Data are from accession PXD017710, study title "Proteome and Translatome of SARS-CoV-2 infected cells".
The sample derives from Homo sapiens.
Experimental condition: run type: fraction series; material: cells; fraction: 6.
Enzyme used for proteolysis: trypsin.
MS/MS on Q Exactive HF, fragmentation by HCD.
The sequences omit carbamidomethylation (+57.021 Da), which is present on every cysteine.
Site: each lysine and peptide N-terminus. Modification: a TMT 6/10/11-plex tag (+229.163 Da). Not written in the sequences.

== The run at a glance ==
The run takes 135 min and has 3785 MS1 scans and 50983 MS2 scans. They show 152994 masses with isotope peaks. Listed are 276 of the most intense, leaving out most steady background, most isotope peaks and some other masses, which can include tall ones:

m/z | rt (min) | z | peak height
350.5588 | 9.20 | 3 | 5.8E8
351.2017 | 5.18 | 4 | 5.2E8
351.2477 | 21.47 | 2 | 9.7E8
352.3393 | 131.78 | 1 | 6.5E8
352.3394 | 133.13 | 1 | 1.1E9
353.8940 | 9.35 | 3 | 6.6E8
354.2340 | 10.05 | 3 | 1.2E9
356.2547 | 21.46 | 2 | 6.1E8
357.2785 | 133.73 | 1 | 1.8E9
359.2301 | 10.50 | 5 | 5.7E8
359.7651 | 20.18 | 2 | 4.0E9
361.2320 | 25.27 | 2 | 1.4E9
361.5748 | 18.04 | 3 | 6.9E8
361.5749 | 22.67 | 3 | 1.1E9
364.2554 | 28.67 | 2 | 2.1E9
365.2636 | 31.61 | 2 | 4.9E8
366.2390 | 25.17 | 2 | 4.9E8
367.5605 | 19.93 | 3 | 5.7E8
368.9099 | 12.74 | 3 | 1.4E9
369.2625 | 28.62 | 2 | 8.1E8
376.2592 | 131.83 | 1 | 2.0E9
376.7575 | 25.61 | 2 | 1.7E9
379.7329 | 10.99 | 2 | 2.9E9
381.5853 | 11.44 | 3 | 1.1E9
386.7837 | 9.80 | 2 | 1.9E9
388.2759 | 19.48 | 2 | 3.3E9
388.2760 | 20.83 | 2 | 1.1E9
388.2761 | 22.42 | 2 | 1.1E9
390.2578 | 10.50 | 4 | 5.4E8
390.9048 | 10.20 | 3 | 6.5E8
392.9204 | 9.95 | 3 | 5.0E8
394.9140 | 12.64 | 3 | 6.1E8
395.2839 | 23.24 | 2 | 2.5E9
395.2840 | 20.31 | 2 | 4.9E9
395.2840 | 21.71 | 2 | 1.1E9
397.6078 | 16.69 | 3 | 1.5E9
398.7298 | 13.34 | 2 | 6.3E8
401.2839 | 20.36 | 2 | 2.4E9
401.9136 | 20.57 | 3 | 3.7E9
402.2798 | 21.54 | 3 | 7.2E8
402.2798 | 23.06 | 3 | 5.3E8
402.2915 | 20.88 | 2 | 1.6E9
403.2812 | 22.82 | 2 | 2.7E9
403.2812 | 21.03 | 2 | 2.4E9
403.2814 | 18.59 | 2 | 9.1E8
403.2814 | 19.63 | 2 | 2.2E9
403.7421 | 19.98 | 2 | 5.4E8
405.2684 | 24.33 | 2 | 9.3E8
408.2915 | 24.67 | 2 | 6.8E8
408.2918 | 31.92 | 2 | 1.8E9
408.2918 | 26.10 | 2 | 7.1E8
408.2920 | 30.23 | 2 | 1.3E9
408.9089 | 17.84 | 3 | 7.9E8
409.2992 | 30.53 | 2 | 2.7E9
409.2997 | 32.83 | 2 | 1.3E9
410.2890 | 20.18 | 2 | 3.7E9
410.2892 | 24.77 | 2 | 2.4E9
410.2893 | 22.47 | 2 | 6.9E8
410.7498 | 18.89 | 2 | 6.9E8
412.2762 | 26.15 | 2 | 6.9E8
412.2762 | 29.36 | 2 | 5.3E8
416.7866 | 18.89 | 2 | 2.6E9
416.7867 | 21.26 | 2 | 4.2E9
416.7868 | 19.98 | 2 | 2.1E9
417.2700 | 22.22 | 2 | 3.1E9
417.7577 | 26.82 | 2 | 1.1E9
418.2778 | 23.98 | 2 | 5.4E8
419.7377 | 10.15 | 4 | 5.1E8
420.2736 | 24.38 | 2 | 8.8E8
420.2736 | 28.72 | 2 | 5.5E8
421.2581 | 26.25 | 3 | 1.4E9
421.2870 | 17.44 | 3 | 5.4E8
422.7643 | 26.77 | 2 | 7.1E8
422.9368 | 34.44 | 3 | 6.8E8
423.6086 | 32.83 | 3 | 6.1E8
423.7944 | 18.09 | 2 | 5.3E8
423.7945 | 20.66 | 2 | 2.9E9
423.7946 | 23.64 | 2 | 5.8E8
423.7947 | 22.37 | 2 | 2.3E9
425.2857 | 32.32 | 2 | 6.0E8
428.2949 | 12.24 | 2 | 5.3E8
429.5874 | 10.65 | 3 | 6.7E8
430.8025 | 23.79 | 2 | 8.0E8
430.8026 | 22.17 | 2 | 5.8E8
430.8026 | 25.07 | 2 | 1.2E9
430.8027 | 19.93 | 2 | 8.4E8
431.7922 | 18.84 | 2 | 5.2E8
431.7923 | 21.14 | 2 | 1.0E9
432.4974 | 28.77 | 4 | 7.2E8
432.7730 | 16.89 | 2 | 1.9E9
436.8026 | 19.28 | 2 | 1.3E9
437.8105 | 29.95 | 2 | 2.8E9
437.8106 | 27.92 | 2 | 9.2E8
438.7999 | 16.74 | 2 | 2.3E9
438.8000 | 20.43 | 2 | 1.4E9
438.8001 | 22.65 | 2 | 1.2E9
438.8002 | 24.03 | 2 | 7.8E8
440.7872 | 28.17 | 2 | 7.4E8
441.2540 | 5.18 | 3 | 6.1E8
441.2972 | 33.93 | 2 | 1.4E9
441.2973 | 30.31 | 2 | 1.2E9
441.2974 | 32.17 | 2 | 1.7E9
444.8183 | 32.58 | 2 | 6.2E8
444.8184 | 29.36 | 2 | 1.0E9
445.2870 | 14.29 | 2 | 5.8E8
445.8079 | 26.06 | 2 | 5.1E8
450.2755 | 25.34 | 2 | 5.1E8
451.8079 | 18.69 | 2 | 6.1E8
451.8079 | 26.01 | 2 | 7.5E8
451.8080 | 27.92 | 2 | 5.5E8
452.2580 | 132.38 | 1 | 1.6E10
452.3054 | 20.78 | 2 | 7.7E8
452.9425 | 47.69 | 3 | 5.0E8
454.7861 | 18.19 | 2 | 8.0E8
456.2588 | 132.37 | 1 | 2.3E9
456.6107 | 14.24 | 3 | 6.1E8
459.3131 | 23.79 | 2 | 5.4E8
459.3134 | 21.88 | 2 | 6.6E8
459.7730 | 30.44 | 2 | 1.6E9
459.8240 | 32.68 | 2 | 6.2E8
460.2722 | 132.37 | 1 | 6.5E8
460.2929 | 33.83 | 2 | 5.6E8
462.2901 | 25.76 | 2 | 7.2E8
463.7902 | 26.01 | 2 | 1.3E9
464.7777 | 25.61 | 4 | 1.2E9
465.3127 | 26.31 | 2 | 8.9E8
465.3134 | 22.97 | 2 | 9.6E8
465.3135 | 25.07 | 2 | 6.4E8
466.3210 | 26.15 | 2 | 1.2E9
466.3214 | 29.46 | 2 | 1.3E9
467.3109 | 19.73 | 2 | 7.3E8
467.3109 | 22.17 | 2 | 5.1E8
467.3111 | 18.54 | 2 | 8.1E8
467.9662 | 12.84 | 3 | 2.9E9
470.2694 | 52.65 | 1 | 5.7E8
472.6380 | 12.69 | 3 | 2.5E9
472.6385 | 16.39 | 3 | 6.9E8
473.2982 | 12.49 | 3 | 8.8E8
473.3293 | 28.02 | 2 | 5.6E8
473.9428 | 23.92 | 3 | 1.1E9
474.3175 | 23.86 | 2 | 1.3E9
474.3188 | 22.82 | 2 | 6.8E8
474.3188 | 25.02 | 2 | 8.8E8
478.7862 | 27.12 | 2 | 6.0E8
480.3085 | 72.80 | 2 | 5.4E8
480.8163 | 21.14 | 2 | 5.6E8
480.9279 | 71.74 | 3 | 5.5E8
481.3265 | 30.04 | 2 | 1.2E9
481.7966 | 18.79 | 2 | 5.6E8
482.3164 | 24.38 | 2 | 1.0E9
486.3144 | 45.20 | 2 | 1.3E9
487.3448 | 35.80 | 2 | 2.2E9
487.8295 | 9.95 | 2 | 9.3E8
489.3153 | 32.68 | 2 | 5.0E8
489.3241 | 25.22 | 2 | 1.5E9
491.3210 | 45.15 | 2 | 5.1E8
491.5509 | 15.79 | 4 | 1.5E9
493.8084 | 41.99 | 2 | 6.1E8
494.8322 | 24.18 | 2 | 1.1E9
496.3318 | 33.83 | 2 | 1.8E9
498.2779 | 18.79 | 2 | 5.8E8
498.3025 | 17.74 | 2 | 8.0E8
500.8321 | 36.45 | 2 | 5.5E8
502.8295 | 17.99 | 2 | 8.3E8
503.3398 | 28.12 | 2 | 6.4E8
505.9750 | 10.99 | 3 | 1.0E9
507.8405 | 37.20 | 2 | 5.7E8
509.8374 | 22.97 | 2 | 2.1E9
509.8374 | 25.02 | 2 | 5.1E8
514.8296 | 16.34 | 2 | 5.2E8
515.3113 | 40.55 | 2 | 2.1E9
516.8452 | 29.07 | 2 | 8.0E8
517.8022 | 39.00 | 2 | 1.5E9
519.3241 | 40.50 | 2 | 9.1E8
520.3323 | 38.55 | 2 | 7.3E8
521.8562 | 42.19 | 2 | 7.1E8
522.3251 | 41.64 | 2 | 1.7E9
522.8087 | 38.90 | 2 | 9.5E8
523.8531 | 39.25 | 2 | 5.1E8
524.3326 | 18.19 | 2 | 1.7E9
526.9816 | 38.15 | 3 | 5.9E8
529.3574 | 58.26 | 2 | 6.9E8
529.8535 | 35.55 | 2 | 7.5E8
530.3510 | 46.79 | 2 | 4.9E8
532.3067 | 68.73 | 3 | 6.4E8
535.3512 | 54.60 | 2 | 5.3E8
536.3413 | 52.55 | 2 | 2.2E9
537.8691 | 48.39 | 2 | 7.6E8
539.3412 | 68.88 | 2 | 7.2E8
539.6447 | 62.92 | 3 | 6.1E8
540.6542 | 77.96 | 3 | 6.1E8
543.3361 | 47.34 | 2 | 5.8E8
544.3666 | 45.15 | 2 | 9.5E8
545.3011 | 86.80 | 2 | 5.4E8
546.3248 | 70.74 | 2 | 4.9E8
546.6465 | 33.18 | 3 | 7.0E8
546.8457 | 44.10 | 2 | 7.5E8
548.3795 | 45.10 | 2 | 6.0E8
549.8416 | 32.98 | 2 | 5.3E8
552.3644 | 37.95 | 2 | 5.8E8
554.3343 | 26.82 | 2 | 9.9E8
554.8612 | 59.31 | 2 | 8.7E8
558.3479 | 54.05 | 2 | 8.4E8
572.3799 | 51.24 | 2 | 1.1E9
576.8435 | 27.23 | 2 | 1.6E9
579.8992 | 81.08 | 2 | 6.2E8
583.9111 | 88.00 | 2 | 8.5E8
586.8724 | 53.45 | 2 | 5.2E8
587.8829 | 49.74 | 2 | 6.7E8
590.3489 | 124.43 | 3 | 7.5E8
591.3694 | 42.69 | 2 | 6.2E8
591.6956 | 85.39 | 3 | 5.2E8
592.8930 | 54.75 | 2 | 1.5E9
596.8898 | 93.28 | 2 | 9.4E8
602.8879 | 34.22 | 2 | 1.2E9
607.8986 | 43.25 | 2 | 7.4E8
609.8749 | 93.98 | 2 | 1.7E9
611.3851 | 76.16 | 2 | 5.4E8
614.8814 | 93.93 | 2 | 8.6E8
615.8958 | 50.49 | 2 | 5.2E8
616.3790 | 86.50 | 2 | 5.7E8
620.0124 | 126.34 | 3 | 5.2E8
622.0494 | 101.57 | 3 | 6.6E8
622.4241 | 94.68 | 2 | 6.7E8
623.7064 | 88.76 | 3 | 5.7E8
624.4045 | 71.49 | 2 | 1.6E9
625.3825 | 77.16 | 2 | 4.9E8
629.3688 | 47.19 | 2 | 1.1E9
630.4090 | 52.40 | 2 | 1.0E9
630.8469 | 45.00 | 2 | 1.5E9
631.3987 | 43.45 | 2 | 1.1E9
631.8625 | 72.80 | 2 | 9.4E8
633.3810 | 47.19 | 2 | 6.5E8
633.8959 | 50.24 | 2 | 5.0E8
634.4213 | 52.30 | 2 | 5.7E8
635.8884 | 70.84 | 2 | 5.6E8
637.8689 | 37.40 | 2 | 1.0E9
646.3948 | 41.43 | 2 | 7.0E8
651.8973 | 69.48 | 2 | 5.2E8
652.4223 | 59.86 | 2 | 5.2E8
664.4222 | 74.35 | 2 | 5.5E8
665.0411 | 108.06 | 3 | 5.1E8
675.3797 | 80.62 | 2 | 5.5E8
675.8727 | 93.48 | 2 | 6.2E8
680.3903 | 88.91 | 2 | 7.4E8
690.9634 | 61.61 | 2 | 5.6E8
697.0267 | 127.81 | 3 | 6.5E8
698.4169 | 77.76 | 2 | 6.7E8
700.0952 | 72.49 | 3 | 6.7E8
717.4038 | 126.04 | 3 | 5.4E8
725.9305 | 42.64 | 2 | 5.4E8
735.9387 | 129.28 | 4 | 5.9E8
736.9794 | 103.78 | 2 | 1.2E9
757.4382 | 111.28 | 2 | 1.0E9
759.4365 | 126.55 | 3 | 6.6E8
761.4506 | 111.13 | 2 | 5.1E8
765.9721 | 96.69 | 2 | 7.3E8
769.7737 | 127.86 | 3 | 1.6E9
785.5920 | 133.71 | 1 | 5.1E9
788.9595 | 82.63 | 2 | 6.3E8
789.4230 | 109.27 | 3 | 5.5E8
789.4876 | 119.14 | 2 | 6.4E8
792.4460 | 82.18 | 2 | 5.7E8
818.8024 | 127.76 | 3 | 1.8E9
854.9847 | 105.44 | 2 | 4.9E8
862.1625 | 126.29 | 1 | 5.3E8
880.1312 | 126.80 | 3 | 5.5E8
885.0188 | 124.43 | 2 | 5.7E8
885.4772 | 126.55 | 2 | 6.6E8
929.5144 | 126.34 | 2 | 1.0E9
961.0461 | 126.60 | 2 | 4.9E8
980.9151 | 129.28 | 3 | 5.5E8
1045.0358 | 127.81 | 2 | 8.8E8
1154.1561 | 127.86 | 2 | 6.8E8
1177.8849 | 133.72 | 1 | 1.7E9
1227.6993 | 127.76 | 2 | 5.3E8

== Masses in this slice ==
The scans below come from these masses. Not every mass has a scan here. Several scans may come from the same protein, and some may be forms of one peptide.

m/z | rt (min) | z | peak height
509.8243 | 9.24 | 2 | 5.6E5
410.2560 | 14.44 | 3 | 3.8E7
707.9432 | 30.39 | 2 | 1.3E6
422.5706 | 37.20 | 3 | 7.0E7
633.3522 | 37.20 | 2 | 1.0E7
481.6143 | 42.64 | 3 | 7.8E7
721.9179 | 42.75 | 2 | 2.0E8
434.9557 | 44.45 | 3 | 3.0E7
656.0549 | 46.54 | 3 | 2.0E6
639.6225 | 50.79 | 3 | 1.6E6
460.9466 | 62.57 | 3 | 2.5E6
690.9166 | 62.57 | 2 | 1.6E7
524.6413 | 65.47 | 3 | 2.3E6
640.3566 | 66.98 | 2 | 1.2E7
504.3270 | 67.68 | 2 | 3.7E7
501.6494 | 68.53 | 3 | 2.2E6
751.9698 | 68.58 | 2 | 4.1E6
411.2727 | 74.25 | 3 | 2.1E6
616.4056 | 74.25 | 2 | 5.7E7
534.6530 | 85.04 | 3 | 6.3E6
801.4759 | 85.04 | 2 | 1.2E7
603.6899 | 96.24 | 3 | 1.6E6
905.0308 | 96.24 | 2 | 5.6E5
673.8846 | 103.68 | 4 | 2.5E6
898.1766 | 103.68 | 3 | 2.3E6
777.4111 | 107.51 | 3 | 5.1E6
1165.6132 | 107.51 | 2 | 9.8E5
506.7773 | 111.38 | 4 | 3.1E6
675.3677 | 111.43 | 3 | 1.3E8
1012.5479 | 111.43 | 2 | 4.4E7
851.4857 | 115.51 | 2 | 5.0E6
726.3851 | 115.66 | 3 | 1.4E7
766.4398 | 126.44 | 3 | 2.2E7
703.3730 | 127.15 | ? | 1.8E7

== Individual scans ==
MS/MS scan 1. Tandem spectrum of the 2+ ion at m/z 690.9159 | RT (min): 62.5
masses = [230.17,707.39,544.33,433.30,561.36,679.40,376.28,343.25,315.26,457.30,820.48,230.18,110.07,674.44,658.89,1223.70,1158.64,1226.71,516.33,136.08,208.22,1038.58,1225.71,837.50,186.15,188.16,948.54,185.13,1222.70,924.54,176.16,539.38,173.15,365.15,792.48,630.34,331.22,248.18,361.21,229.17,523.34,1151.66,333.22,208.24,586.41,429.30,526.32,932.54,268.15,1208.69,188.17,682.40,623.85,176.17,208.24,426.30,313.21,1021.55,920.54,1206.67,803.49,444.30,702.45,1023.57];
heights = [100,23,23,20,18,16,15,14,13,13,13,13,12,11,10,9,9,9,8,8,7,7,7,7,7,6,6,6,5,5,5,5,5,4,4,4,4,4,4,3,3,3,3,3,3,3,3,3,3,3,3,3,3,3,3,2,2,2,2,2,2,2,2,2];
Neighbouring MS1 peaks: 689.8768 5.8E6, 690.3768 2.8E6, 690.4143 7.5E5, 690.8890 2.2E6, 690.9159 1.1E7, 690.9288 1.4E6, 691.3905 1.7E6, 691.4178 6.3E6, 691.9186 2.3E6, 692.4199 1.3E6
Likeliest peptide: LNSYIQGK (confidence 0.99)
Labelled peaks: imm. Y (136.08), cleaved tag (230.17), a(1) (315.26), b(1) (343.25), internal NSY (365.15), y(1) (376.28), a(2) (429.30), y(2) (433.30), b(2) (457.30), a(3) (516.33), b(3)-H2O (526.32), b(3) (544.33), y(3) (561.36), y(4) (674.44), a(4) (679.40), precursor-NH3^2 (682.40), b(4) (707.39), a(5) (792.48), b(5) (820.48), y(5) (837.50), a(6) (920.54), y(6) (924.54), b(6) (948.54), y(7)-NH3 (1021.55), y(7) (1038.58)

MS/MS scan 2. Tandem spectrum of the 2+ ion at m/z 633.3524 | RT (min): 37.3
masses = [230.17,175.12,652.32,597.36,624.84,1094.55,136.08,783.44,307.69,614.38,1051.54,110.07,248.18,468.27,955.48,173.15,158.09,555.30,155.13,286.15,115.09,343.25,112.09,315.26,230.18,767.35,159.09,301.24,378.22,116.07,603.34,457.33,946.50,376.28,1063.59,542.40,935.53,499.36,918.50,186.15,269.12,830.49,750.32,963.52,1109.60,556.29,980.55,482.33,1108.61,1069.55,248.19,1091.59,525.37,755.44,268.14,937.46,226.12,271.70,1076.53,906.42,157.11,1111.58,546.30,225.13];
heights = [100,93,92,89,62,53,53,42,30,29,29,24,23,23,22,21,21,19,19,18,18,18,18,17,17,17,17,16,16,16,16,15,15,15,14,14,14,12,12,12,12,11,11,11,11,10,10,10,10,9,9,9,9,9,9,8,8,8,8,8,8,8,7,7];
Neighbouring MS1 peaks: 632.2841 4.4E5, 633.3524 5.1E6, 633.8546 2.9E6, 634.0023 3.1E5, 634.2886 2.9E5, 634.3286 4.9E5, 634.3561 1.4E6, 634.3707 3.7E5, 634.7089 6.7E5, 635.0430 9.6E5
Likeliest peptide: IRDWYQR (confidence 0.99)
Labelled peaks: imm. R-NH3 (112.09), imm. Y (136.08), y(1)-H2O (157.11), y(1)-NH3 (158.09), imm. W (159.09), y(1) (175.12), cleaved tag (230.17), y(2)-NH3 (286.15), a(1) (315.26), b(1) (343.25), b(2)-NH3 (482.33), b(2) (499.36), b(6)^2 (546.30), b(3)-NH3 (597.36), b(3) (614.38), precursor-NH3^2 (624.84), y(4) (652.32), y(5)-NH3 (750.32), y(5) (767.35), b(4)-NH3 (783.44), y(6)-NH3 (906.42), a(5) (935.53), b(5)-NH3 (946.50), b(5) (963.52), a(6) (1063.59), b(6) (1091.59)

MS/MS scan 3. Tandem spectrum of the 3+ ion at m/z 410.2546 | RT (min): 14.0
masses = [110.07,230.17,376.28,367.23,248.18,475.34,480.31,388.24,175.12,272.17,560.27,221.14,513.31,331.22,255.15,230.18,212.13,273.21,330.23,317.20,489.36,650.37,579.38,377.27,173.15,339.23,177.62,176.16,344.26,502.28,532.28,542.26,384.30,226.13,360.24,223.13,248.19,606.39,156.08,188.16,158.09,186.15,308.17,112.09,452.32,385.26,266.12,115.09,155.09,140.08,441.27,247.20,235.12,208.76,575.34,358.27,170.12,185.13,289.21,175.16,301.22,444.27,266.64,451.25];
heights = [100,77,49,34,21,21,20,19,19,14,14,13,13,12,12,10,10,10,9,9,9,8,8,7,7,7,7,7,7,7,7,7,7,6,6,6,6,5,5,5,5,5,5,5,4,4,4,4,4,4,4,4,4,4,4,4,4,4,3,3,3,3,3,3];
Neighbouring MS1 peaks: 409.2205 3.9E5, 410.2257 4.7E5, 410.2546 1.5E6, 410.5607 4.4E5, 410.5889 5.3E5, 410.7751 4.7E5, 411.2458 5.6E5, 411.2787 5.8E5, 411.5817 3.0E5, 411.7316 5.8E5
Likeliest peptide: HLVHQIPR (confidence 0.99)
Labelled peaks: imm. H (110.07), imm. R-NH3 (112.09), y(1)-NH3 (158.09), y(1) (175.12), cleaved tag (230.17), y(2)-NH3 (255.15), y(2) (272.17), a(1) (339.23), b(1) (367.23), y(3) (385.26), a(2) (452.32), b(2) (480.31), y(4) (513.31), b(3) (579.38), y(5) (650.37)

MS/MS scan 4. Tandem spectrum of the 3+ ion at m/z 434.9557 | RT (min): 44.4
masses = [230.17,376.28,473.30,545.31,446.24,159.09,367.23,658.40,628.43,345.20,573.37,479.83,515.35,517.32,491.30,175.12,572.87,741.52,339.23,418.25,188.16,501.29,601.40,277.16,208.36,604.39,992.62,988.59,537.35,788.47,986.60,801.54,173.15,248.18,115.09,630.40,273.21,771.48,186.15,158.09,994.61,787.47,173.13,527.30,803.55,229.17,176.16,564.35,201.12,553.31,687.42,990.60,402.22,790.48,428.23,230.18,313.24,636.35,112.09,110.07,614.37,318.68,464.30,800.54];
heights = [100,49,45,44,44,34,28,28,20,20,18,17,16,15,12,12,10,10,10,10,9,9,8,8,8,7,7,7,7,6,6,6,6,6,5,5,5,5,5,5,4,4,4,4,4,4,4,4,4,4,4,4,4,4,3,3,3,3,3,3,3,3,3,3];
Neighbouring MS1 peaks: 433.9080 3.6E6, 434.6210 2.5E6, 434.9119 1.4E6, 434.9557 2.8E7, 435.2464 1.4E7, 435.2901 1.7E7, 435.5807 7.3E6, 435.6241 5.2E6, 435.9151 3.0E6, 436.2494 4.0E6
Likeliest peptide: DTVLLRK (confidence 0.98)
Labelled peaks: imm. R-NH3 (112.09), cleaved tag (230.17), b(1) (345.20), y(1) (376.28), a(2) (418.25), b(2)-H2O (428.23), b(2) (446.24), b(6)^2 (464.30), y(6)^2 (479.83), y(2)-NH3 (515.35), a(3) (517.32), b(3)-H2O (527.30), b(3) (545.31), y(3)-NH3 (628.43), a(4) (630.40), b(4) (658.40), y(4)-NH3 (741.52), b(5) (771.48)

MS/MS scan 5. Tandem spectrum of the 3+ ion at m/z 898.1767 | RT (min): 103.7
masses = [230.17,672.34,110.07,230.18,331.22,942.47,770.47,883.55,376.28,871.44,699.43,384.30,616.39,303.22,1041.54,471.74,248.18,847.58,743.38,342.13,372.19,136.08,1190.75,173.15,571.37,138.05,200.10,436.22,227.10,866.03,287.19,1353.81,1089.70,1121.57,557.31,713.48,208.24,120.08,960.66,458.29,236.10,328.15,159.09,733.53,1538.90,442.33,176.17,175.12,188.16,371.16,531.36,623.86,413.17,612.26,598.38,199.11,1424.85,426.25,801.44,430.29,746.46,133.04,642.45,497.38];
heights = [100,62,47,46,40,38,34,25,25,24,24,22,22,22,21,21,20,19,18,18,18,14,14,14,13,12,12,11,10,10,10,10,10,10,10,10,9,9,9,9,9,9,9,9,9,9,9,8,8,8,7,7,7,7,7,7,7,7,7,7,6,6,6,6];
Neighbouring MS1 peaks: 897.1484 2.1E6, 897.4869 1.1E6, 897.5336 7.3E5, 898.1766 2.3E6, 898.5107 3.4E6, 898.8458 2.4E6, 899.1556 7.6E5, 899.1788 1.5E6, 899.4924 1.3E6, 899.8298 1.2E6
Likeliest peptide: TPEDAQAVINAYTEINKK (confidence 0.99)
Labelled peaks: imm. Y (136.08), cleaved tag (230.17), a(1) (303.22), b(1) (331.22), internal PED (342.13), y(1) (376.28), internal PEDA (413.17), b(3) (557.31), internal PEDAQA (612.26), b(4) (672.34), y(2) (733.53), b(5) (743.38), y(3) (847.58), b(6) (871.44), b(7) (942.47), y(4) (960.66), b(8) (1041.54), y(5) (1089.70), y(6) (1190.75), y(7) (1353.81), y(8) (1424.85), y(9) (1538.90)

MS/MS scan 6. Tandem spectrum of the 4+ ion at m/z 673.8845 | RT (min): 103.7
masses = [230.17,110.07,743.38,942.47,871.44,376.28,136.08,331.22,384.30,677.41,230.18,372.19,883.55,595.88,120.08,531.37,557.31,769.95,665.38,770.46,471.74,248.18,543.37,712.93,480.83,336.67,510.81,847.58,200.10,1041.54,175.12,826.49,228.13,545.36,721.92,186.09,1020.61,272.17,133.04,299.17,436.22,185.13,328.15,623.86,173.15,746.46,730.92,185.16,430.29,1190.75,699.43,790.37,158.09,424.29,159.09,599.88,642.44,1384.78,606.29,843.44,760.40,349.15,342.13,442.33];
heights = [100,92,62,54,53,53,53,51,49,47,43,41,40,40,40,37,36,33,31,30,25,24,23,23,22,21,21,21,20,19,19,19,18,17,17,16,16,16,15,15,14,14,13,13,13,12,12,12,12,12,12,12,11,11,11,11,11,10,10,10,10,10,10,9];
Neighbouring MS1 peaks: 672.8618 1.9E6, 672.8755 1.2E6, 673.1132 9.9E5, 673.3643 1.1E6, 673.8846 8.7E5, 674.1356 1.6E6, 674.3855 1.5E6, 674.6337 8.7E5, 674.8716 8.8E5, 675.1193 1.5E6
The same neutral mass as scan 5, in a different charge state and at about the same time. Shared peaks include that scan's b(3), b(5), b(6), b(7), b(8), y(1), y(3) and y(6).
Likeliest peptide: TPEDAQAVINAYTEINKK (confidence 0.99)
Labelled peaks: imm. Y (136.08), cleaved tag (230.17), internal QAV (299.17), b(1) (331.22), internal PED (342.13), internal NAY (349.15), y(1) (376.28), y(3)^2 (424.29), y(4)^2 (480.83), y(5)^2 (545.36), b(3) (557.31), y(6)^2 (595.88), y(7)^2 (677.41), y(8)^2 (712.93), b(5) (743.38), y(9)^2 (769.95), y(10)^2 (826.49), a(6) (843.44), y(3) (847.58), b(6) (871.44), b(7) (942.47), b(8) (1041.54), y(6) (1190.75)

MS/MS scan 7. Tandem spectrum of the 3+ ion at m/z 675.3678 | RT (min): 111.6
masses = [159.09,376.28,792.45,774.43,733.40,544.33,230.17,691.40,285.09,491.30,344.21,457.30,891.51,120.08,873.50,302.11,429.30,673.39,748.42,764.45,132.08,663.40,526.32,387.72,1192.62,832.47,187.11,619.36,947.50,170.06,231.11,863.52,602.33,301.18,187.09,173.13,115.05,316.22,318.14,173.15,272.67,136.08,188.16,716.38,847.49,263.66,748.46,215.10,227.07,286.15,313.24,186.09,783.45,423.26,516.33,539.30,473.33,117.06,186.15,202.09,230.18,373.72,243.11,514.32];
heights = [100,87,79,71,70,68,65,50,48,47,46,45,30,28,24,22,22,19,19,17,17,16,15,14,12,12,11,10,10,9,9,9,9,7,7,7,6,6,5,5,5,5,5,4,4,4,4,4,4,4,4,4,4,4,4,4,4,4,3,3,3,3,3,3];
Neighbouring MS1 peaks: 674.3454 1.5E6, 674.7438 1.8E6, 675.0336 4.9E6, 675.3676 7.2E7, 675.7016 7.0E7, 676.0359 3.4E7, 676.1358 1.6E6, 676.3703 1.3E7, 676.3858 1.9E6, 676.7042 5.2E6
Likeliest peptide: NISFTVWDVGGQDK (confidence 0.99)
Labelled peaks: internal GG (115.05), imm. F (120.08), imm. W (159.09), internal GQ (186.09), internal DV-CO (187.11), internal DV (215.10), cleaved tag (230.17), internal GGQ (243.11), internal VW (286.15), y(3)-H2O^2 (301.18), internal WD (302.11), a(1) (316.22), b(1) (344.21), y(1) (376.28), a(2) (429.30), b(2) (457.30), y(2) (491.30), a(3) (516.33), b(3)-H2O (526.32), b(3) (544.33), y(3)-NH3 (602.33), y(3) (619.36), a(4) (663.40), b(4)-H2O (673.39), b(4) (691.40), y(5)-NH3 (716.38), y(5) (733.40), a(5) (764.45), b(5)-H2O (774.43), b(5) (792.45), y(6) (832.47), a(6) (863.52), b(6)-H2O (873.50), b(6) (891.51), y(7) (947.50), b(8) (1192.62)

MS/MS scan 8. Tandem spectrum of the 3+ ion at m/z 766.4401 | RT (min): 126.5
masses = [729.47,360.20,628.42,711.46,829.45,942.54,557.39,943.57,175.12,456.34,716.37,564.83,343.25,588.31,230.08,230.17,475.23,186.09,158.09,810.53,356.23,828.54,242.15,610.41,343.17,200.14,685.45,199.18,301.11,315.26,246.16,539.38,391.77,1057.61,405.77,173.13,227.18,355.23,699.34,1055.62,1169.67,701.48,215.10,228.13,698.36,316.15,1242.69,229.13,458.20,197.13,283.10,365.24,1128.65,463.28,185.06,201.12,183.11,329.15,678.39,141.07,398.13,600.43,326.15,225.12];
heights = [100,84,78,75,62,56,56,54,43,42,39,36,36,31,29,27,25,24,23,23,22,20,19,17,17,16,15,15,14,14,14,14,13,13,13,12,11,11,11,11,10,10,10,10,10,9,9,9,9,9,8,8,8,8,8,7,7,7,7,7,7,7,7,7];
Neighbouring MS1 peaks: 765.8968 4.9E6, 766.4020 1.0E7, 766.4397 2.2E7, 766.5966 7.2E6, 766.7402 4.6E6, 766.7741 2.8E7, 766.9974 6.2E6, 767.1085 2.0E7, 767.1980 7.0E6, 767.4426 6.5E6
Likeliest peptide: ILTATVDNANILLQIDNAR (confidence 0.99)
Labelled peaks: y(1)-NH3 (158.09), internal TV-CO (173.13), y(1) (175.12), internal TV-H2O (183.11), internal NA (186.09), internal IL-CO (199.18), internal NI-CO (200.14), internal TV (201.12), internal VD (215.10), internal IL (227.18), internal NI (228.13), y(2)-NH3 (229.13), internal DN (230.08), cleaved tag (230.17), internal LQ (242.15), y(2) (246.16), internal DNA (301.11), a(1) (315.26), internal TVD (316.15), internal VDN (329.15), y(3)-NH3 (343.17), b(1) (343.25), internal LLQ (355.23), y(3) (360.20), b(2) (456.34), y(4)-NH3 (458.20), y(4) (475.23), b(3)-H2O (539.38), b(3) (557.39), y(5) (588.31), a(4) (600.43), b(4)-H2O (610.41), b(4) (628.42), y(6)-H2O (698.36), y(6)-NH3 (699.34), a(5) (701.48), b(5)-H2O (711.46), y(6) (716.37), b(5) (729.47), b(6)-H2O (810.53), b(6) (828.54), y(7) (829.45), y(8) (942.54), b(7) (943.57), y(9) (1055.62), b(8) (1057.61), b(9) (1128.65), y(10) (1169.67), b(10) (1242.69)

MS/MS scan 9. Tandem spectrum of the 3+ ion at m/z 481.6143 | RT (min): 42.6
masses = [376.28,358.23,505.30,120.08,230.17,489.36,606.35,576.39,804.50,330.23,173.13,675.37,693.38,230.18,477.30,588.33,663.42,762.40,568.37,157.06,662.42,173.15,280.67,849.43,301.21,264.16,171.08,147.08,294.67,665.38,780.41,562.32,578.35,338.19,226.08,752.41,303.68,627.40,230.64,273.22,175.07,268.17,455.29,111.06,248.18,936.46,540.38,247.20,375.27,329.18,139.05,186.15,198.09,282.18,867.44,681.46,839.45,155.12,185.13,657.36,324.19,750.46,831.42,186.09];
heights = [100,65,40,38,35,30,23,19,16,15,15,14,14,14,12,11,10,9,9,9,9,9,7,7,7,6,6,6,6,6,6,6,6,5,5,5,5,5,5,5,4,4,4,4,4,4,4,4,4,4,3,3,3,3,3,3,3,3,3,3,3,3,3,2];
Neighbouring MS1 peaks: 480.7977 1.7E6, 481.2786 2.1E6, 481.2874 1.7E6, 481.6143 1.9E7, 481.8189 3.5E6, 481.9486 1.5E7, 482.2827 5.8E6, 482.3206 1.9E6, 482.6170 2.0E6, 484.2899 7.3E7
Likeliest peptide: QFTSSSSIK (confidence 0.99)
Labelled peaks: imm. F (120.08), internal SS-CO (147.08), internal SS-H2O (157.06), internal SS (175.07), cleaved tag (230.17), a(1) (330.23), b(1) (358.23), y(1) (376.28), a(2) (477.30), y(2) (489.36), b(2) (505.30), y(3) (576.39), a(3) (578.35), b(3)-H2O (588.33), b(3) (606.35), y(4) (663.42), a(4) (665.38), b(4)-H2O (675.37), b(4) (693.38), y(5) (750.46), a(5) (752.41), b(5)-H2O (762.40), b(5) (780.41), a(6) (839.45), b(6)-H2O (849.43), b(6) (867.44), b(7)-H2O (936.46)

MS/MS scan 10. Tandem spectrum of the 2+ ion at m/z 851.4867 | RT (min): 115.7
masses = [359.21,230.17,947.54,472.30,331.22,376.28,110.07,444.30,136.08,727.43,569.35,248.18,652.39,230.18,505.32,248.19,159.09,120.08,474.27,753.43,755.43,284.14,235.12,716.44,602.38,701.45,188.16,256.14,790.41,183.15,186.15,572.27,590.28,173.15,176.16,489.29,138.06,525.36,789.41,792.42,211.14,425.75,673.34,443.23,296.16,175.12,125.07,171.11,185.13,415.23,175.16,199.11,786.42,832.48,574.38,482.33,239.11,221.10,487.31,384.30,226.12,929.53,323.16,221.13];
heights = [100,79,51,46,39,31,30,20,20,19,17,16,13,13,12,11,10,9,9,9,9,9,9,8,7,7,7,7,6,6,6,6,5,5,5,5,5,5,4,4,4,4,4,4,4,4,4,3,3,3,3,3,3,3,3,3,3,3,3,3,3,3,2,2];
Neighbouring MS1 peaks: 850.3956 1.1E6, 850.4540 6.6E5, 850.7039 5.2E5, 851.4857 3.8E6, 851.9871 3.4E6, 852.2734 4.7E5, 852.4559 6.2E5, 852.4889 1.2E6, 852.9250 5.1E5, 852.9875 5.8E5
Likeliest peptide: ELPWPPTFEK (confidence 0.99)
Labelled peaks: imm. F (120.08), imm. W (159.09), internal PT-CO (171.11), internal LP-CO (183.15), internal PT (199.11), internal LP (211.14), cleaved tag (230.17), internal PW-CO (256.14), internal PW (284.14), internal PPT (296.16), a(1) (331.22), b(1) (359.21), y(1) (376.28), y(5)^2 (425.75), internal PPTF (443.23), a(2) (444.30), b(2) (472.30), y(6)^2 (474.27), y(2)-H2O (487.31), y(2) (505.32), b(3) (569.35), internal PPTFE (572.27), y(3) (652.39), a(4) (727.43), y(4) (753.43), b(4) (755.43), y(5)-H2O (832.48), y(6)-H2O (929.53), y(6) (947.54)

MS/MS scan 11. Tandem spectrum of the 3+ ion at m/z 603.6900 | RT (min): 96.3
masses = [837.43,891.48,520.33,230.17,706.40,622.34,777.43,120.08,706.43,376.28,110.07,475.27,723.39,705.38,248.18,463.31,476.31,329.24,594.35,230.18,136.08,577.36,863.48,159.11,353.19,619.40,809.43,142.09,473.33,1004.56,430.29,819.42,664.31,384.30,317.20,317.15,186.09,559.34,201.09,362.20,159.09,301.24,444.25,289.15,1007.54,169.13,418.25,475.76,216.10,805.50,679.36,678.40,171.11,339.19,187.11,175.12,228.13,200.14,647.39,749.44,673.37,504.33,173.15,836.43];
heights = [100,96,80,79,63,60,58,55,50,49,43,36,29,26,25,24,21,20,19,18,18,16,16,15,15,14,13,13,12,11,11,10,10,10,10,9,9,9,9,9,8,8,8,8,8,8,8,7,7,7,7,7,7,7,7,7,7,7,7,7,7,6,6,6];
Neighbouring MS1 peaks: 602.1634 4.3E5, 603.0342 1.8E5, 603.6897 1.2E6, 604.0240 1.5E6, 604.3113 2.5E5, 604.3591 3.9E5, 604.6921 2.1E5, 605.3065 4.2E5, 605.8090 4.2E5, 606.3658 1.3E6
Likeliest peptide: VFTEANLVSVGSK (confidence 0.99)
Labelled peaks: imm. F (120.08), internal VS-CO (159.11), internal AN (186.09), internal VS (187.11), internal NL-CO (200.14), internal EA (201.09), internal NL (228.13), cleaved tag (230.17), a(1) (301.24), b(1) (329.24), y(1) (376.28), y(2) (463.31), b(2) (476.31), y(3) (520.33), b(3)-H2O (559.34), b(3) (577.36), y(4) (619.40), a(4) (678.40), b(4) (706.40), y(5) (706.43), a(5) (749.44), b(5) (777.43), y(6) (805.50), a(6) (863.48), b(6) (891.48), b(7) (1004.56)

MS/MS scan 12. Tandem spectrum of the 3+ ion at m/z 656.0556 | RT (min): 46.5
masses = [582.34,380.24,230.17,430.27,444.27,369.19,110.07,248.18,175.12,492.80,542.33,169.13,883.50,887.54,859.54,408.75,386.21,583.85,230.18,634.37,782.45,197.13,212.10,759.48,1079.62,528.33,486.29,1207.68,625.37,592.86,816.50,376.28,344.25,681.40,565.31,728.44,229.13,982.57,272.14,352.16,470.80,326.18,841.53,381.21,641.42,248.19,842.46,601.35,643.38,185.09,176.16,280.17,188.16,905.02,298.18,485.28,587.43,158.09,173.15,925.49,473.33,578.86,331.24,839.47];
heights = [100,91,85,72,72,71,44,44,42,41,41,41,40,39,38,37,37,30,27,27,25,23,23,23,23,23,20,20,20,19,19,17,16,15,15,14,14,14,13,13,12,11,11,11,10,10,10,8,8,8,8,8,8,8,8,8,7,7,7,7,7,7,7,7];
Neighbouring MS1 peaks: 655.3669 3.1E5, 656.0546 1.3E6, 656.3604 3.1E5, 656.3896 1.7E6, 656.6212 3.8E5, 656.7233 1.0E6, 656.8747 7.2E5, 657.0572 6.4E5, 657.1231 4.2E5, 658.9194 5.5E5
Likeliest peptide: KGDGAPVTTVPVPNR (confidence 0.99)
Labelled peaks: y(1)-NH3 (158.09), internal PV-CO (169.13), y(1) (175.12), internal PV (197.13), internal PN (212.10), cleaved tag (230.17), y(2)-NH3 (272.14), internal PVT-H2O (280.17), internal PVT (298.18), y(3)-NH3 (369.19), b(3)^2 (380.24), y(3) (386.21), b(4)^2 (408.75), b(5)^2 (444.27), y(4) (485.28), b(6)^2 (492.80), b(7)^2 (542.33), y(5)-NH3 (565.31), y(5) (582.34), b(8)-H2O^2 (583.85), b(1) (587.43), b(8)^2 (592.86), b(9)-H2O^2 (634.37), b(9)^2 (643.38), y(6) (681.40), b(3) (759.48), y(7) (782.45), b(4) (816.50), a(5) (859.54), y(8) (883.50), b(5) (887.54), y(9) (982.57), y(10) (1079.62), y(12) (1207.68)

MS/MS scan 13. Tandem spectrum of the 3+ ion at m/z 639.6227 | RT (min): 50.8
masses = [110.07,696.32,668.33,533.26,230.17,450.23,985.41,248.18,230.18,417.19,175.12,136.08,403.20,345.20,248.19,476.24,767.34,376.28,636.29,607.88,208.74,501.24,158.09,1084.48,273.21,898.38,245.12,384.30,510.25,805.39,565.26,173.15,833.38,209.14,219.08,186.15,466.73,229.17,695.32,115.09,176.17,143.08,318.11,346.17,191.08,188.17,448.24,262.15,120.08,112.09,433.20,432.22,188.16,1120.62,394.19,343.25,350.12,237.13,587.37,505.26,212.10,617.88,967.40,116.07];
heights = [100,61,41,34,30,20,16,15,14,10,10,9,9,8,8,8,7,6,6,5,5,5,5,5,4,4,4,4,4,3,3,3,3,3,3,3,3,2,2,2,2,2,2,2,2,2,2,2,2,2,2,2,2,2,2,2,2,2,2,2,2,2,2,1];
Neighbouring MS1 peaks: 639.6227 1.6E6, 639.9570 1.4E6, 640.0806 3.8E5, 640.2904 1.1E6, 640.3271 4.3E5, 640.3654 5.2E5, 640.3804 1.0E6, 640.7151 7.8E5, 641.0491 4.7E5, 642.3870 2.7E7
Likeliest peptide: DMGYHVSMMADSTSR (confidence 0.99)
Labelled peaks: imm. H (110.07), imm. R-NH3 (112.09), imm. Y (136.08), y(1)-NH3 (158.09), y(1) (175.12), internal SM-CO (191.08), internal HV-CO (209.14), internal SM (219.08), cleaved tag (230.17), internal HV (237.13), y(2)-NH3 (245.12), y(2) (262.15), internal MAD (318.11), b(1) (345.20), y(3)-NH3 (346.17), internal SMM (350.12), b(5)^2 (417.19), y(4)-H2O (432.22), y(4)-NH3 (433.20), a(2) (448.24), y(4) (450.23), b(6)^2 (466.73), b(2) (476.24), b(7)-H2O^2 (501.24), a(3) (505.26), b(7)^2 (510.25), b(3) (533.26), y(5) (565.26), y(6) (636.29), a(4) (668.33), b(4) (696.32), y(7) (767.34), a(5) (805.39), b(5) (833.38), y(8) (898.38), y(9)-H2O (967.40), y(9) (985.41), y(10) (1084.48)

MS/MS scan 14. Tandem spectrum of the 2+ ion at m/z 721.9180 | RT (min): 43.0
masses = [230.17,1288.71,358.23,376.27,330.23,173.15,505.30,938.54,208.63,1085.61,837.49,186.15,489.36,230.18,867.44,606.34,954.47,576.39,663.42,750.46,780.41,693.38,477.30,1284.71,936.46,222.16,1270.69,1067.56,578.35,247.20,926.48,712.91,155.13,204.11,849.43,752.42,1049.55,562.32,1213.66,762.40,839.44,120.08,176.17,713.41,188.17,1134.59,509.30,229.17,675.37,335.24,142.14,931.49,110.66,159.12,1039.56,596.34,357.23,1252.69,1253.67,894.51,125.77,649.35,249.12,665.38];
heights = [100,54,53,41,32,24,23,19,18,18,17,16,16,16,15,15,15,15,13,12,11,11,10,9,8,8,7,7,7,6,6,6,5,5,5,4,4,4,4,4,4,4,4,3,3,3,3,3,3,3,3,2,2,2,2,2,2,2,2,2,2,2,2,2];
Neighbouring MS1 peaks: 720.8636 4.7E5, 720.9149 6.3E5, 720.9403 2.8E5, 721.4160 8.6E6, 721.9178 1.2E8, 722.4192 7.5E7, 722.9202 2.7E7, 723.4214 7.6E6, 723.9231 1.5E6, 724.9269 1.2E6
The same neutral mass as scan 9, at another charge and at about the same time. The peaks in common include scan 9's b(4), b(5), b(6), y(1), y(2), y(3), y(4) and y(5).
Likeliest peptide: QFTSSSSIK (confidence 0.99)
Labelled peaks: imm. F (120.08), cleaved tag (230.17), internal FT (249.12), a(1) (330.23), b(1) (358.23), y(1) (376.27), a(2) (477.30), y(2) (489.36), b(2) (505.30), y(3) (576.39), a(3) (578.35), b(3) (606.34), y(4) (663.42), a(4) (665.38), b(4)-H2O (675.37), b(4) (693.38), precursor-H2O^2 (712.91), precursor-NH3^2 (713.41), y(5) (750.46), a(5) (752.42), b(5)-H2O (762.40), b(5) (780.41), y(6) (837.49), a(6) (839.44), b(6)-H2O (849.43), b(6) (867.44), a(7) (926.48), b(7)-H2O (936.46), y(7) (938.54), b(7) (954.47), a(8) (1039.56), b(8)-H2O (1049.55), b(8) (1067.56), y(8) (1085.61)

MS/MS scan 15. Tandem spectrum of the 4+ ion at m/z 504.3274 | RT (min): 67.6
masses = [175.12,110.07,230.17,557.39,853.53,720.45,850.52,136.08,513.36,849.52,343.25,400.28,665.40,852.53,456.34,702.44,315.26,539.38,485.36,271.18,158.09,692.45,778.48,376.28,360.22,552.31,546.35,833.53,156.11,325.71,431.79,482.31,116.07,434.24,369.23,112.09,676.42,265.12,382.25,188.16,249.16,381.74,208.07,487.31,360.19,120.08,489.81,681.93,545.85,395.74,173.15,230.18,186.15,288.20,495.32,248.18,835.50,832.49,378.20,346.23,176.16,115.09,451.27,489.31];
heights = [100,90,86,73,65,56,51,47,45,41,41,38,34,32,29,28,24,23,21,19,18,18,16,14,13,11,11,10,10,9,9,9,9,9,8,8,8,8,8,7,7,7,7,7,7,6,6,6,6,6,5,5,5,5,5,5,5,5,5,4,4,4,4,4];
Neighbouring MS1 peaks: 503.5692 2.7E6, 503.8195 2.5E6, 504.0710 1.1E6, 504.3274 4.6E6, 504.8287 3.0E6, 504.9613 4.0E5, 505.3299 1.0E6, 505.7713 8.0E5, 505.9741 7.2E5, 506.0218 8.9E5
Likeliest peptide: LGIHSALLDEKK isolated at M+3 (confidence 0.90)
Labelled peaks: imm. H (110.07), cleaved tag (230.17), a(1) (315.26), b(4)^2 (325.71), b(1) (343.25), b(5)-H2O^2 (360.22), b(5)^2 (369.23), y(1) (376.28), b(6)-H2O^2 (395.74), b(2) (400.28), y(3)^2 (431.79), a(3) (485.36), y(4)^2 (489.31), y(4)^2 M+1 (489.81), b(3) (513.36), y(5)^2 (545.85), y(5)^2 M+1 (546.35)

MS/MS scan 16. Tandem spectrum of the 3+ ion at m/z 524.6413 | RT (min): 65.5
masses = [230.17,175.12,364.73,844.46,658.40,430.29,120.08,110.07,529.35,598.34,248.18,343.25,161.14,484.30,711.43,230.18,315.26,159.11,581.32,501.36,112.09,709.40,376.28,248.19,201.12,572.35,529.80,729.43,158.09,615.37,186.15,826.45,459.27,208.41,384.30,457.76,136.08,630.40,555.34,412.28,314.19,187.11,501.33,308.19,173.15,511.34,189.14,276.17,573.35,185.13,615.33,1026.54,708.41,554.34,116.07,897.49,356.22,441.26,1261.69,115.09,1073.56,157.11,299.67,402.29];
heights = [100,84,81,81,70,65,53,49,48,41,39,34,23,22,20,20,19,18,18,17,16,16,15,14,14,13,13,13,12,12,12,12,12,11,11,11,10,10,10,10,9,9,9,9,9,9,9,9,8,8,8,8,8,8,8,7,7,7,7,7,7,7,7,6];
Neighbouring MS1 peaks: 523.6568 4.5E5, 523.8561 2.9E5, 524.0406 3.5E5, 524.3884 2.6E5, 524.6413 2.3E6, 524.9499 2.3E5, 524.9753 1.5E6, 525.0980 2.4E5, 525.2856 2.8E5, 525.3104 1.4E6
Likeliest peptide: LSVEADINGLRR (confidence 0.99)
Labelled peaks: imm. R-NH3 (112.09), y(1)-H2O (157.11), y(1)-NH3 (158.09), internal SV-CO (159.11), y(1) (175.12), internal SV (187.11), cleaved tag (230.17), y(5)-NH3^2 (299.67), y(5)^2 (308.19), y(2)-NH3 (314.19), a(1) (315.26), b(1) (343.25), y(6)-NH3^2 (356.22), y(6)^2 (364.73), a(2) (402.29), b(2)-H2O (412.28), b(2) (430.29), internal NGLR (441.26), y(8)^2 (457.76), y(4)-NH3 (484.30), y(4) (501.33), a(3) (501.36), b(3)-H2O (511.34), b(3) (529.35), y(5)-NH3 (598.34), y(11)^2 (615.33), y(5) (615.37), a(4) (630.40), b(4) (658.40), b(5)-H2O (711.43), b(5) (729.43), b(6)-H2O (826.45), b(6) (844.46), y(8)-NH3 (897.49), y(9)-NH3 (1026.54)

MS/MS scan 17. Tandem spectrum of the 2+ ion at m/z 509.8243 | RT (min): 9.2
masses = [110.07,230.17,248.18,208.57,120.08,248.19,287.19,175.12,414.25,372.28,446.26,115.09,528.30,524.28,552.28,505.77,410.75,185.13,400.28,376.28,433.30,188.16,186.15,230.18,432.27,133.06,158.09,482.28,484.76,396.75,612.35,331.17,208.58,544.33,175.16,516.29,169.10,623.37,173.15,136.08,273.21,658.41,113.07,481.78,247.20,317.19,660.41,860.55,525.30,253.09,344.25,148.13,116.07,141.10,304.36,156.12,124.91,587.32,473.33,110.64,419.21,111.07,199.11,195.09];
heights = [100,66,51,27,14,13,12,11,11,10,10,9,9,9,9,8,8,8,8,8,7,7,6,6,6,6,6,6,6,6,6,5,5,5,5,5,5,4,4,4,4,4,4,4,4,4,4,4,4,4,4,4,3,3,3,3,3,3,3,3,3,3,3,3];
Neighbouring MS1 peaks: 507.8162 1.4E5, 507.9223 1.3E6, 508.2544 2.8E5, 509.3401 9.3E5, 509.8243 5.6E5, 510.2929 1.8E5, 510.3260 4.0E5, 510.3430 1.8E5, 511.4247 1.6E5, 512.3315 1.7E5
Likeliest peptide: no confident match

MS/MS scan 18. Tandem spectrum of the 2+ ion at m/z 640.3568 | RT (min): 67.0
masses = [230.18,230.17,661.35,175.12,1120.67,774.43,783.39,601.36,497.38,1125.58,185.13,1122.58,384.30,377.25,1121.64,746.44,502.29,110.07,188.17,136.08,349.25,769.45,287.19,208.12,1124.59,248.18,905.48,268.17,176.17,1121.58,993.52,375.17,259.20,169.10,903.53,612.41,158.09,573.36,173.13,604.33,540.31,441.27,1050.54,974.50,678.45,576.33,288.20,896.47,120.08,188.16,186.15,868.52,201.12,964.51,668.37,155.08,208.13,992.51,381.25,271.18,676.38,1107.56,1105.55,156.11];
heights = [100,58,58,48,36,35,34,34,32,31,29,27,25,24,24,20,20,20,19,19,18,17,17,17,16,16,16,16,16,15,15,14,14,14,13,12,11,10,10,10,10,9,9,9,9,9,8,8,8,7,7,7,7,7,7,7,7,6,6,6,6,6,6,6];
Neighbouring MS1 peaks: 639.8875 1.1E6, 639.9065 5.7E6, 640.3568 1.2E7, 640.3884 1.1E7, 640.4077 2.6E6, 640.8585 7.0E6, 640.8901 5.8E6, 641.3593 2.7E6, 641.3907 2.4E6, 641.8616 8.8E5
Likeliest peptide: GPGYGIMSIR (confidence 0.99)
Labelled peaks: imm. Y (136.08), y(1)-NH3 (158.09), y(1) (175.12), cleaved tag (230.17), a(1) (259.20), y(2)-NH3 (271.18), b(1) (287.19), y(2) (288.20), internal PGYG (375.17), b(3) (441.27), a(4) (576.33), b(4) (604.33), b(5) (661.35), y(6) (676.38), a(6) (746.44), b(6) (774.43), y(8) (896.47), b(7) (905.48), a(8) (964.51), b(8)-H2O (974.50), b(8) (992.51), y(9) (993.52)

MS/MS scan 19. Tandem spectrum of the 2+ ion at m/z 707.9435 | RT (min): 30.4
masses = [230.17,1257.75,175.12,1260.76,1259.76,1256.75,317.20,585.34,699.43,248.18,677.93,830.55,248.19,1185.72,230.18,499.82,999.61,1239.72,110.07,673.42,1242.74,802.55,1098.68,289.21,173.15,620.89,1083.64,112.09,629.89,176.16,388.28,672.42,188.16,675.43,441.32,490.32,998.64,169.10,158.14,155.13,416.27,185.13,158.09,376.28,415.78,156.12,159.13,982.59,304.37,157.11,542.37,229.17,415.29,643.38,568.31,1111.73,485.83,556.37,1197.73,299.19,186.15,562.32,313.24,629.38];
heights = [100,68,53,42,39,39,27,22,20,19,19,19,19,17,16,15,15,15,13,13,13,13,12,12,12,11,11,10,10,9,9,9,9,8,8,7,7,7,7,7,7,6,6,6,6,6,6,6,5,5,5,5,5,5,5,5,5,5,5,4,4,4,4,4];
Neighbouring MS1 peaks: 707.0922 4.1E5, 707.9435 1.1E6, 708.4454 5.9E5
Likeliest peptide: SVGKPALER (confidence 0.99)
Labelled peaks: imm. R-NH3 (112.09), y(1)-H2O (157.11), y(1)-NH3 (158.09), y(1) (175.12), cleaved tag (230.17), a(1) (289.21), b(1) (317.20), a(2) (388.28), b(4)^2 (415.78), b(2) (416.27), b(6)^2 (499.82), b(7)^2 (556.37), y(5)-NH3 (568.31), y(5) (585.34), b(8)^2 (620.89), precursor-NH3^2 (699.43), a(4) (802.55), b(4) (830.55), y(7)-NH3 (982.59), b(6) (998.64), y(7) (999.61), y(8) (1098.68), b(7) (1111.73)

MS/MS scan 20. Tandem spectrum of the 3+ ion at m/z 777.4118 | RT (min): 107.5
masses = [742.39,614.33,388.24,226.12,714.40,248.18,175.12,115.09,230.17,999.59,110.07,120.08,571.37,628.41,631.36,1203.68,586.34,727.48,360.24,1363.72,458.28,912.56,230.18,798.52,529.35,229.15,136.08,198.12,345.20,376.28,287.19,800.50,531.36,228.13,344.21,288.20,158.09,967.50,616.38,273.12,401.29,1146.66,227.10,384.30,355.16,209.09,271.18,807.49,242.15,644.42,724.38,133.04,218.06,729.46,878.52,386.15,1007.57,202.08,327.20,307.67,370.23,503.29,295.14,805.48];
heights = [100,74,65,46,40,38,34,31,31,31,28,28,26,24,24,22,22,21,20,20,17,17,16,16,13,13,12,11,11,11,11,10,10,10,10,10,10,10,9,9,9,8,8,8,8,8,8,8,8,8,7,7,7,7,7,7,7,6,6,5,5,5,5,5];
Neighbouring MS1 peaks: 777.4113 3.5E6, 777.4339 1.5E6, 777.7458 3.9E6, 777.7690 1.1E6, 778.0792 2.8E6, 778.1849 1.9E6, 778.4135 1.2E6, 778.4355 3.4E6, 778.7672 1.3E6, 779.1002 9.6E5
Likeliest peptide: GTPEQPQCGFSNAVVQILR (confidence 0.99)
Labelled peaks: imm. F (120.08), imm. C(cam) (133.04), y(1)-NH3 (158.09), y(1) (175.12), internal QP-CO (198.12), internal SN (202.08), internal PE-H2O (209.09), internal CG (218.06), internal QP (226.12), internal PE (227.10), internal VQ (228.13), cleaved tag (230.17), internal QI (242.15), y(2)-NH3 (271.18), internal SNA (273.12), b(1) (287.19), y(2) (288.20), internal VVQ (327.20), internal PEQ (355.16), a(2) (360.24), b(2)-H2O (370.23), internal PQC (386.15), b(2) (388.24), y(3) (401.29), y(4) (529.35), a(4) (586.34), b(4) (614.33), y(5) (628.41), a(5) (714.40), b(5)-H2O (724.38), y(6) (727.48), b(5) (742.39), y(7) (798.52), y(8) (912.56), b(7) (967.50), y(9) (999.59), y(10) (1146.66), y(11) (1203.68), y(12) (1363.72)

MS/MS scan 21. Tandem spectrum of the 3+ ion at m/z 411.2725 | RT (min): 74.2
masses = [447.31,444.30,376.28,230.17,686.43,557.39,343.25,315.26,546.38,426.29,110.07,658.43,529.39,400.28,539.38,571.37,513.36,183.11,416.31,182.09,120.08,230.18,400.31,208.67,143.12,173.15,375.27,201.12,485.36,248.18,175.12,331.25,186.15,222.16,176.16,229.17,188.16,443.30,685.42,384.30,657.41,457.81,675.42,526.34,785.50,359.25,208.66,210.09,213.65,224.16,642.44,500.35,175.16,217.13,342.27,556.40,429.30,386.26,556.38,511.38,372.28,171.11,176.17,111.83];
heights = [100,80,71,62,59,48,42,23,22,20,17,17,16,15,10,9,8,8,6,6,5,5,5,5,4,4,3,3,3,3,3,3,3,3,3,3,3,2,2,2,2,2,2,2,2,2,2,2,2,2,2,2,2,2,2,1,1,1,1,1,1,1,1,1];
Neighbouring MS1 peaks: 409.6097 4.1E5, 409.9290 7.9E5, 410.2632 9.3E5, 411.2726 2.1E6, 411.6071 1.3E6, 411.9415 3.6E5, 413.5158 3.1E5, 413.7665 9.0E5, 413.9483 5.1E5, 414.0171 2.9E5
Likeliest peptide: ITLEVAK (confidence 0.99)
Labelled peaks: internal VA-CO (143.12), internal VA (171.11), y(2)^2 (224.16), cleaved tag (230.17), a(1) (315.26), b(1) (343.25), y(1)-NH3 (359.25), y(1) (376.28), a(2) (416.31), b(2)-H2O (426.29), y(2)-H2O (429.30), b(2) (444.30), y(2) (447.31), a(3) (529.39), b(3)-H2O (539.38), y(3) (546.38), b(3) (557.39), y(4)-H2O (657.41), a(4) (658.43), y(4) (675.42), b(4) (686.43), b(5) (785.50)

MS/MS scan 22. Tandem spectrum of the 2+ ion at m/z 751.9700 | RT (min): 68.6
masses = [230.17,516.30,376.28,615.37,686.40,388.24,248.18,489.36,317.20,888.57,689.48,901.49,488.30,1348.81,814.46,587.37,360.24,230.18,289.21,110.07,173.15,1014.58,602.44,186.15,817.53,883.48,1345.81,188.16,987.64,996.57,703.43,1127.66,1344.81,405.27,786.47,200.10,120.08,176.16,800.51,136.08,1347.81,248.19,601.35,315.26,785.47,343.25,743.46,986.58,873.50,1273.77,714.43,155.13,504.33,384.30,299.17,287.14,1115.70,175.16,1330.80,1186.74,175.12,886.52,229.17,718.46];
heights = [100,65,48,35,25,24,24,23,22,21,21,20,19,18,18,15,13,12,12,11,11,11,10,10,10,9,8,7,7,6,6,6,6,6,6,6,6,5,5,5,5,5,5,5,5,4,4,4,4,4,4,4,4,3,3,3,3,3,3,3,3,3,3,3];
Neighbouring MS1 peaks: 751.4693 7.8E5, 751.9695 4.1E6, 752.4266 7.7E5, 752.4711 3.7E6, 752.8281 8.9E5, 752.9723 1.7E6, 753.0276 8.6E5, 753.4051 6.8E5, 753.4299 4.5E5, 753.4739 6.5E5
Likeliest peptide: SAQVAQSLLK (confidence 0.99)
Labelled peaks: internal AQ (200.10), cleaved tag (230.17), internal AQS (287.14), a(1) (289.21), internal AQV (299.17), b(1) (317.20), a(2) (360.24), y(1) (376.28), b(2) (388.24), a(3) (488.30), y(2) (489.36), b(3) (516.30), a(4) (587.37), y(3) (602.44), b(4) (615.37), b(5) (686.40), y(4) (689.48), precursor-NH3^2 (743.46), a(6) (786.47), y(5)-NH3 (800.51), b(6) (814.46), y(5) (817.53), a(7) (873.50), b(7)-H2O (883.48), y(6) (888.57), b(7) (901.49), a(8) (986.58), y(7) (987.64), b(8)-H2O (996.57), b(8) (1014.58), y(8) (1115.70), b(9) (1127.66), y(9) (1186.74)

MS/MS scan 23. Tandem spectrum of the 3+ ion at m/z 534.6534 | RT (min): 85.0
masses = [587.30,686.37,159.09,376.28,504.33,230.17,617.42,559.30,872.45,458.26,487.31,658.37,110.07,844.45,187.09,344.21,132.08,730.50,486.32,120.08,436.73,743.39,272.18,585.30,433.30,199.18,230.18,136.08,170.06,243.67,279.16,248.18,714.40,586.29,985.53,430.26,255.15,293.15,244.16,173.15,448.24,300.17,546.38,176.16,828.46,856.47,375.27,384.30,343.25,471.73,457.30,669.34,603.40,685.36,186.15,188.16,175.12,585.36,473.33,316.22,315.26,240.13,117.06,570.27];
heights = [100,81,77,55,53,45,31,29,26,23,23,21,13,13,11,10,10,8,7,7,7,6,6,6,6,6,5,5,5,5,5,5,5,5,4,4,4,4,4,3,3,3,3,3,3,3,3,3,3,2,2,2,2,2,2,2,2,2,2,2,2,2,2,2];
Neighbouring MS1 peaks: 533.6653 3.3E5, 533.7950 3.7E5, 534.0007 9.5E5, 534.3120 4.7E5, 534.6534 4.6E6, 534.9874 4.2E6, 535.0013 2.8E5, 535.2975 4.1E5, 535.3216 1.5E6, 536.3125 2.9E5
Likeliest peptide: NNEVWLIQK (confidence 0.99)
Labelled peaks: imm. W (159.09), cleaved tag (230.17), y(2)-NH3^2 (244.16), internal WL-CO (272.18), internal WL (300.17), a(1) (316.22), b(1) (344.21), y(1) (376.28), a(2) (430.26), b(2) (458.26), y(2)-H2O (486.32), y(2)-NH3 (487.31), y(2) (504.33), a(3) (559.30), b(3)-NH3 (570.27), b(3) (587.30), y(3) (617.42), a(4) (658.37), b(4)-NH3 (669.34), b(4) (686.37), y(4) (730.50), a(5) (844.45), b(5) (872.45), b(6) (985.53)

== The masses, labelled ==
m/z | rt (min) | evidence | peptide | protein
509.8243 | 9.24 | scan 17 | no label | -
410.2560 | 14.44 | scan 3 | HLVHQIPR | MDN1
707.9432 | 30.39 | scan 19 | SVGKPALER | DPP3
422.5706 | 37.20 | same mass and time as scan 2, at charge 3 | IRDWYQR | KRT17 (or a close relative), a contaminant
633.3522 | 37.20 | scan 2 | IRDWYQR | KRT17 (or a close relative), a contaminant
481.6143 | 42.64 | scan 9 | QFTSSSSIK | KRT17 (or a close relative), a contaminant
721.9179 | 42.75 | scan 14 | QFTSSSSIK | KRT17 (or a close relative), a contaminant
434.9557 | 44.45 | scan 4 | DTVLLRK | DPP3
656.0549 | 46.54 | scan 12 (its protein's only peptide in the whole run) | KGDGAPVTTVPVPNR | ARID3B (rests on one peptide)
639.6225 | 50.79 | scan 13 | DMGYHVSMMADSTSR | ATP6V1A
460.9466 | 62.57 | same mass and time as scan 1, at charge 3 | LNSYIQGK | HEBP2
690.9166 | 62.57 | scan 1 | LNSYIQGK | HEBP2
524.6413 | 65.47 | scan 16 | LSVEADINGLRR | KRT17 (or a close relative), a contaminant
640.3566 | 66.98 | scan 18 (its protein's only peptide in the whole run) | GPGYGIMSIR | BCKDHA (rests on one peptide)
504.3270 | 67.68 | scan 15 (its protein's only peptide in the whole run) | LGIHSALLDEKK isolated at M+3 | GLRX5 (rests on one peptide)
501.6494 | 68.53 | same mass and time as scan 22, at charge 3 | SAQVAQSLLK | MDN1
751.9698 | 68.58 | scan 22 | SAQVAQSLLK | MDN1
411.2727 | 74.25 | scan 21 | ITLEVAK | ATP6V1A
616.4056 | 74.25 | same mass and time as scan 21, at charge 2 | ITLEVAK | ATP6V1A
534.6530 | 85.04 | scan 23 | NNEVWLIQK | HEBP2
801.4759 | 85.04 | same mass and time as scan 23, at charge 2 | NNEVWLIQK | HEBP2
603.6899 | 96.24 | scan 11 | VFTEANLVSVGSK | MDN1
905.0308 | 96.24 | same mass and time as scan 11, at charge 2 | VFTEANLVSVGSK | MDN1
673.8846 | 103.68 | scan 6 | TPEDAQAVINAYTEINKK | LARP7
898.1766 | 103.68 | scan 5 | TPEDAQAVINAYTEINKK | LARP7
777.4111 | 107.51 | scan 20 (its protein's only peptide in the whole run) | GTPEQPQCGFSNAVVQILR | GLRX5 (rests on one peptide)
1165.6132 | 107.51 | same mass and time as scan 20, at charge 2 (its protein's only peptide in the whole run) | GTPEQPQCGFSNAVVQILR | GLRX5 (rests on one peptide)
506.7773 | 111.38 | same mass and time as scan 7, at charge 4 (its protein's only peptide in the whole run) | NISFTVWDVGGQDK | ARF1 (or a close relative) (rests on one peptide)
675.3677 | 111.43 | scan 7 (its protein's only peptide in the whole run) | NISFTVWDVGGQDK | ARF1 (or a close relative) (rests on one peptide)
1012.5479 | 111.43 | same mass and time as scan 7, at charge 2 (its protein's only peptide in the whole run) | NISFTVWDVGGQDK | ARF1 (or a close relative) (rests on one peptide)
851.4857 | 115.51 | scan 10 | ELPWPPTFEK | DPP3
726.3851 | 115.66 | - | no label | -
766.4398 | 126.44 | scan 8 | ILTATVDNANILLQIDNAR | KRT17 (or a close relative), a contaminant
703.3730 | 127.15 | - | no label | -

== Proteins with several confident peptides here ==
- Scans 1 and 23: 2 peptides of Heme-binding protein 2 (HEBP2, Q9Y5Z4). These scans cover residues 69-76 and 189-197 of its 205 residues.
- Scans 2, 8, 9, 14 and 16: 4 peptides of Keratin, type I cytoskeletal 17 (KRT17, Q04695), a common contaminant. These scans cover residues 7-15, 116-122, 145-163 and 181-192 of its 432 residues. 1 of the peptides could also come from a close relative.
- Scans 3, 11 and 22: 3 peptides of Midasin (MDN1, Q9NU22). These scans cover residues 2644-2656, 2754-2761 and 3361-3370 of its 5596 residues.
- Scans 4, 10 and 19: 3 peptides of Dipeptidyl peptidase 3 (DPP3, Q9NY33). These scans cover residues 356-365, 612-620 and 660-666 of its 737 residues.
- Scans 13 and 21: 2 peptides of V-type proton ATPase catalytic subunit A (ATP6V1A, P38606). These scans cover residues 339-353 and 507-513 of its 617 residues.
- Scans 15 and 20: 2 peptides of Glutaredoxin-related protein 5, mitochondrial (GLRX5, Q86SX6). These scans cover residues 60-78 and 141-152 of its 157 residues.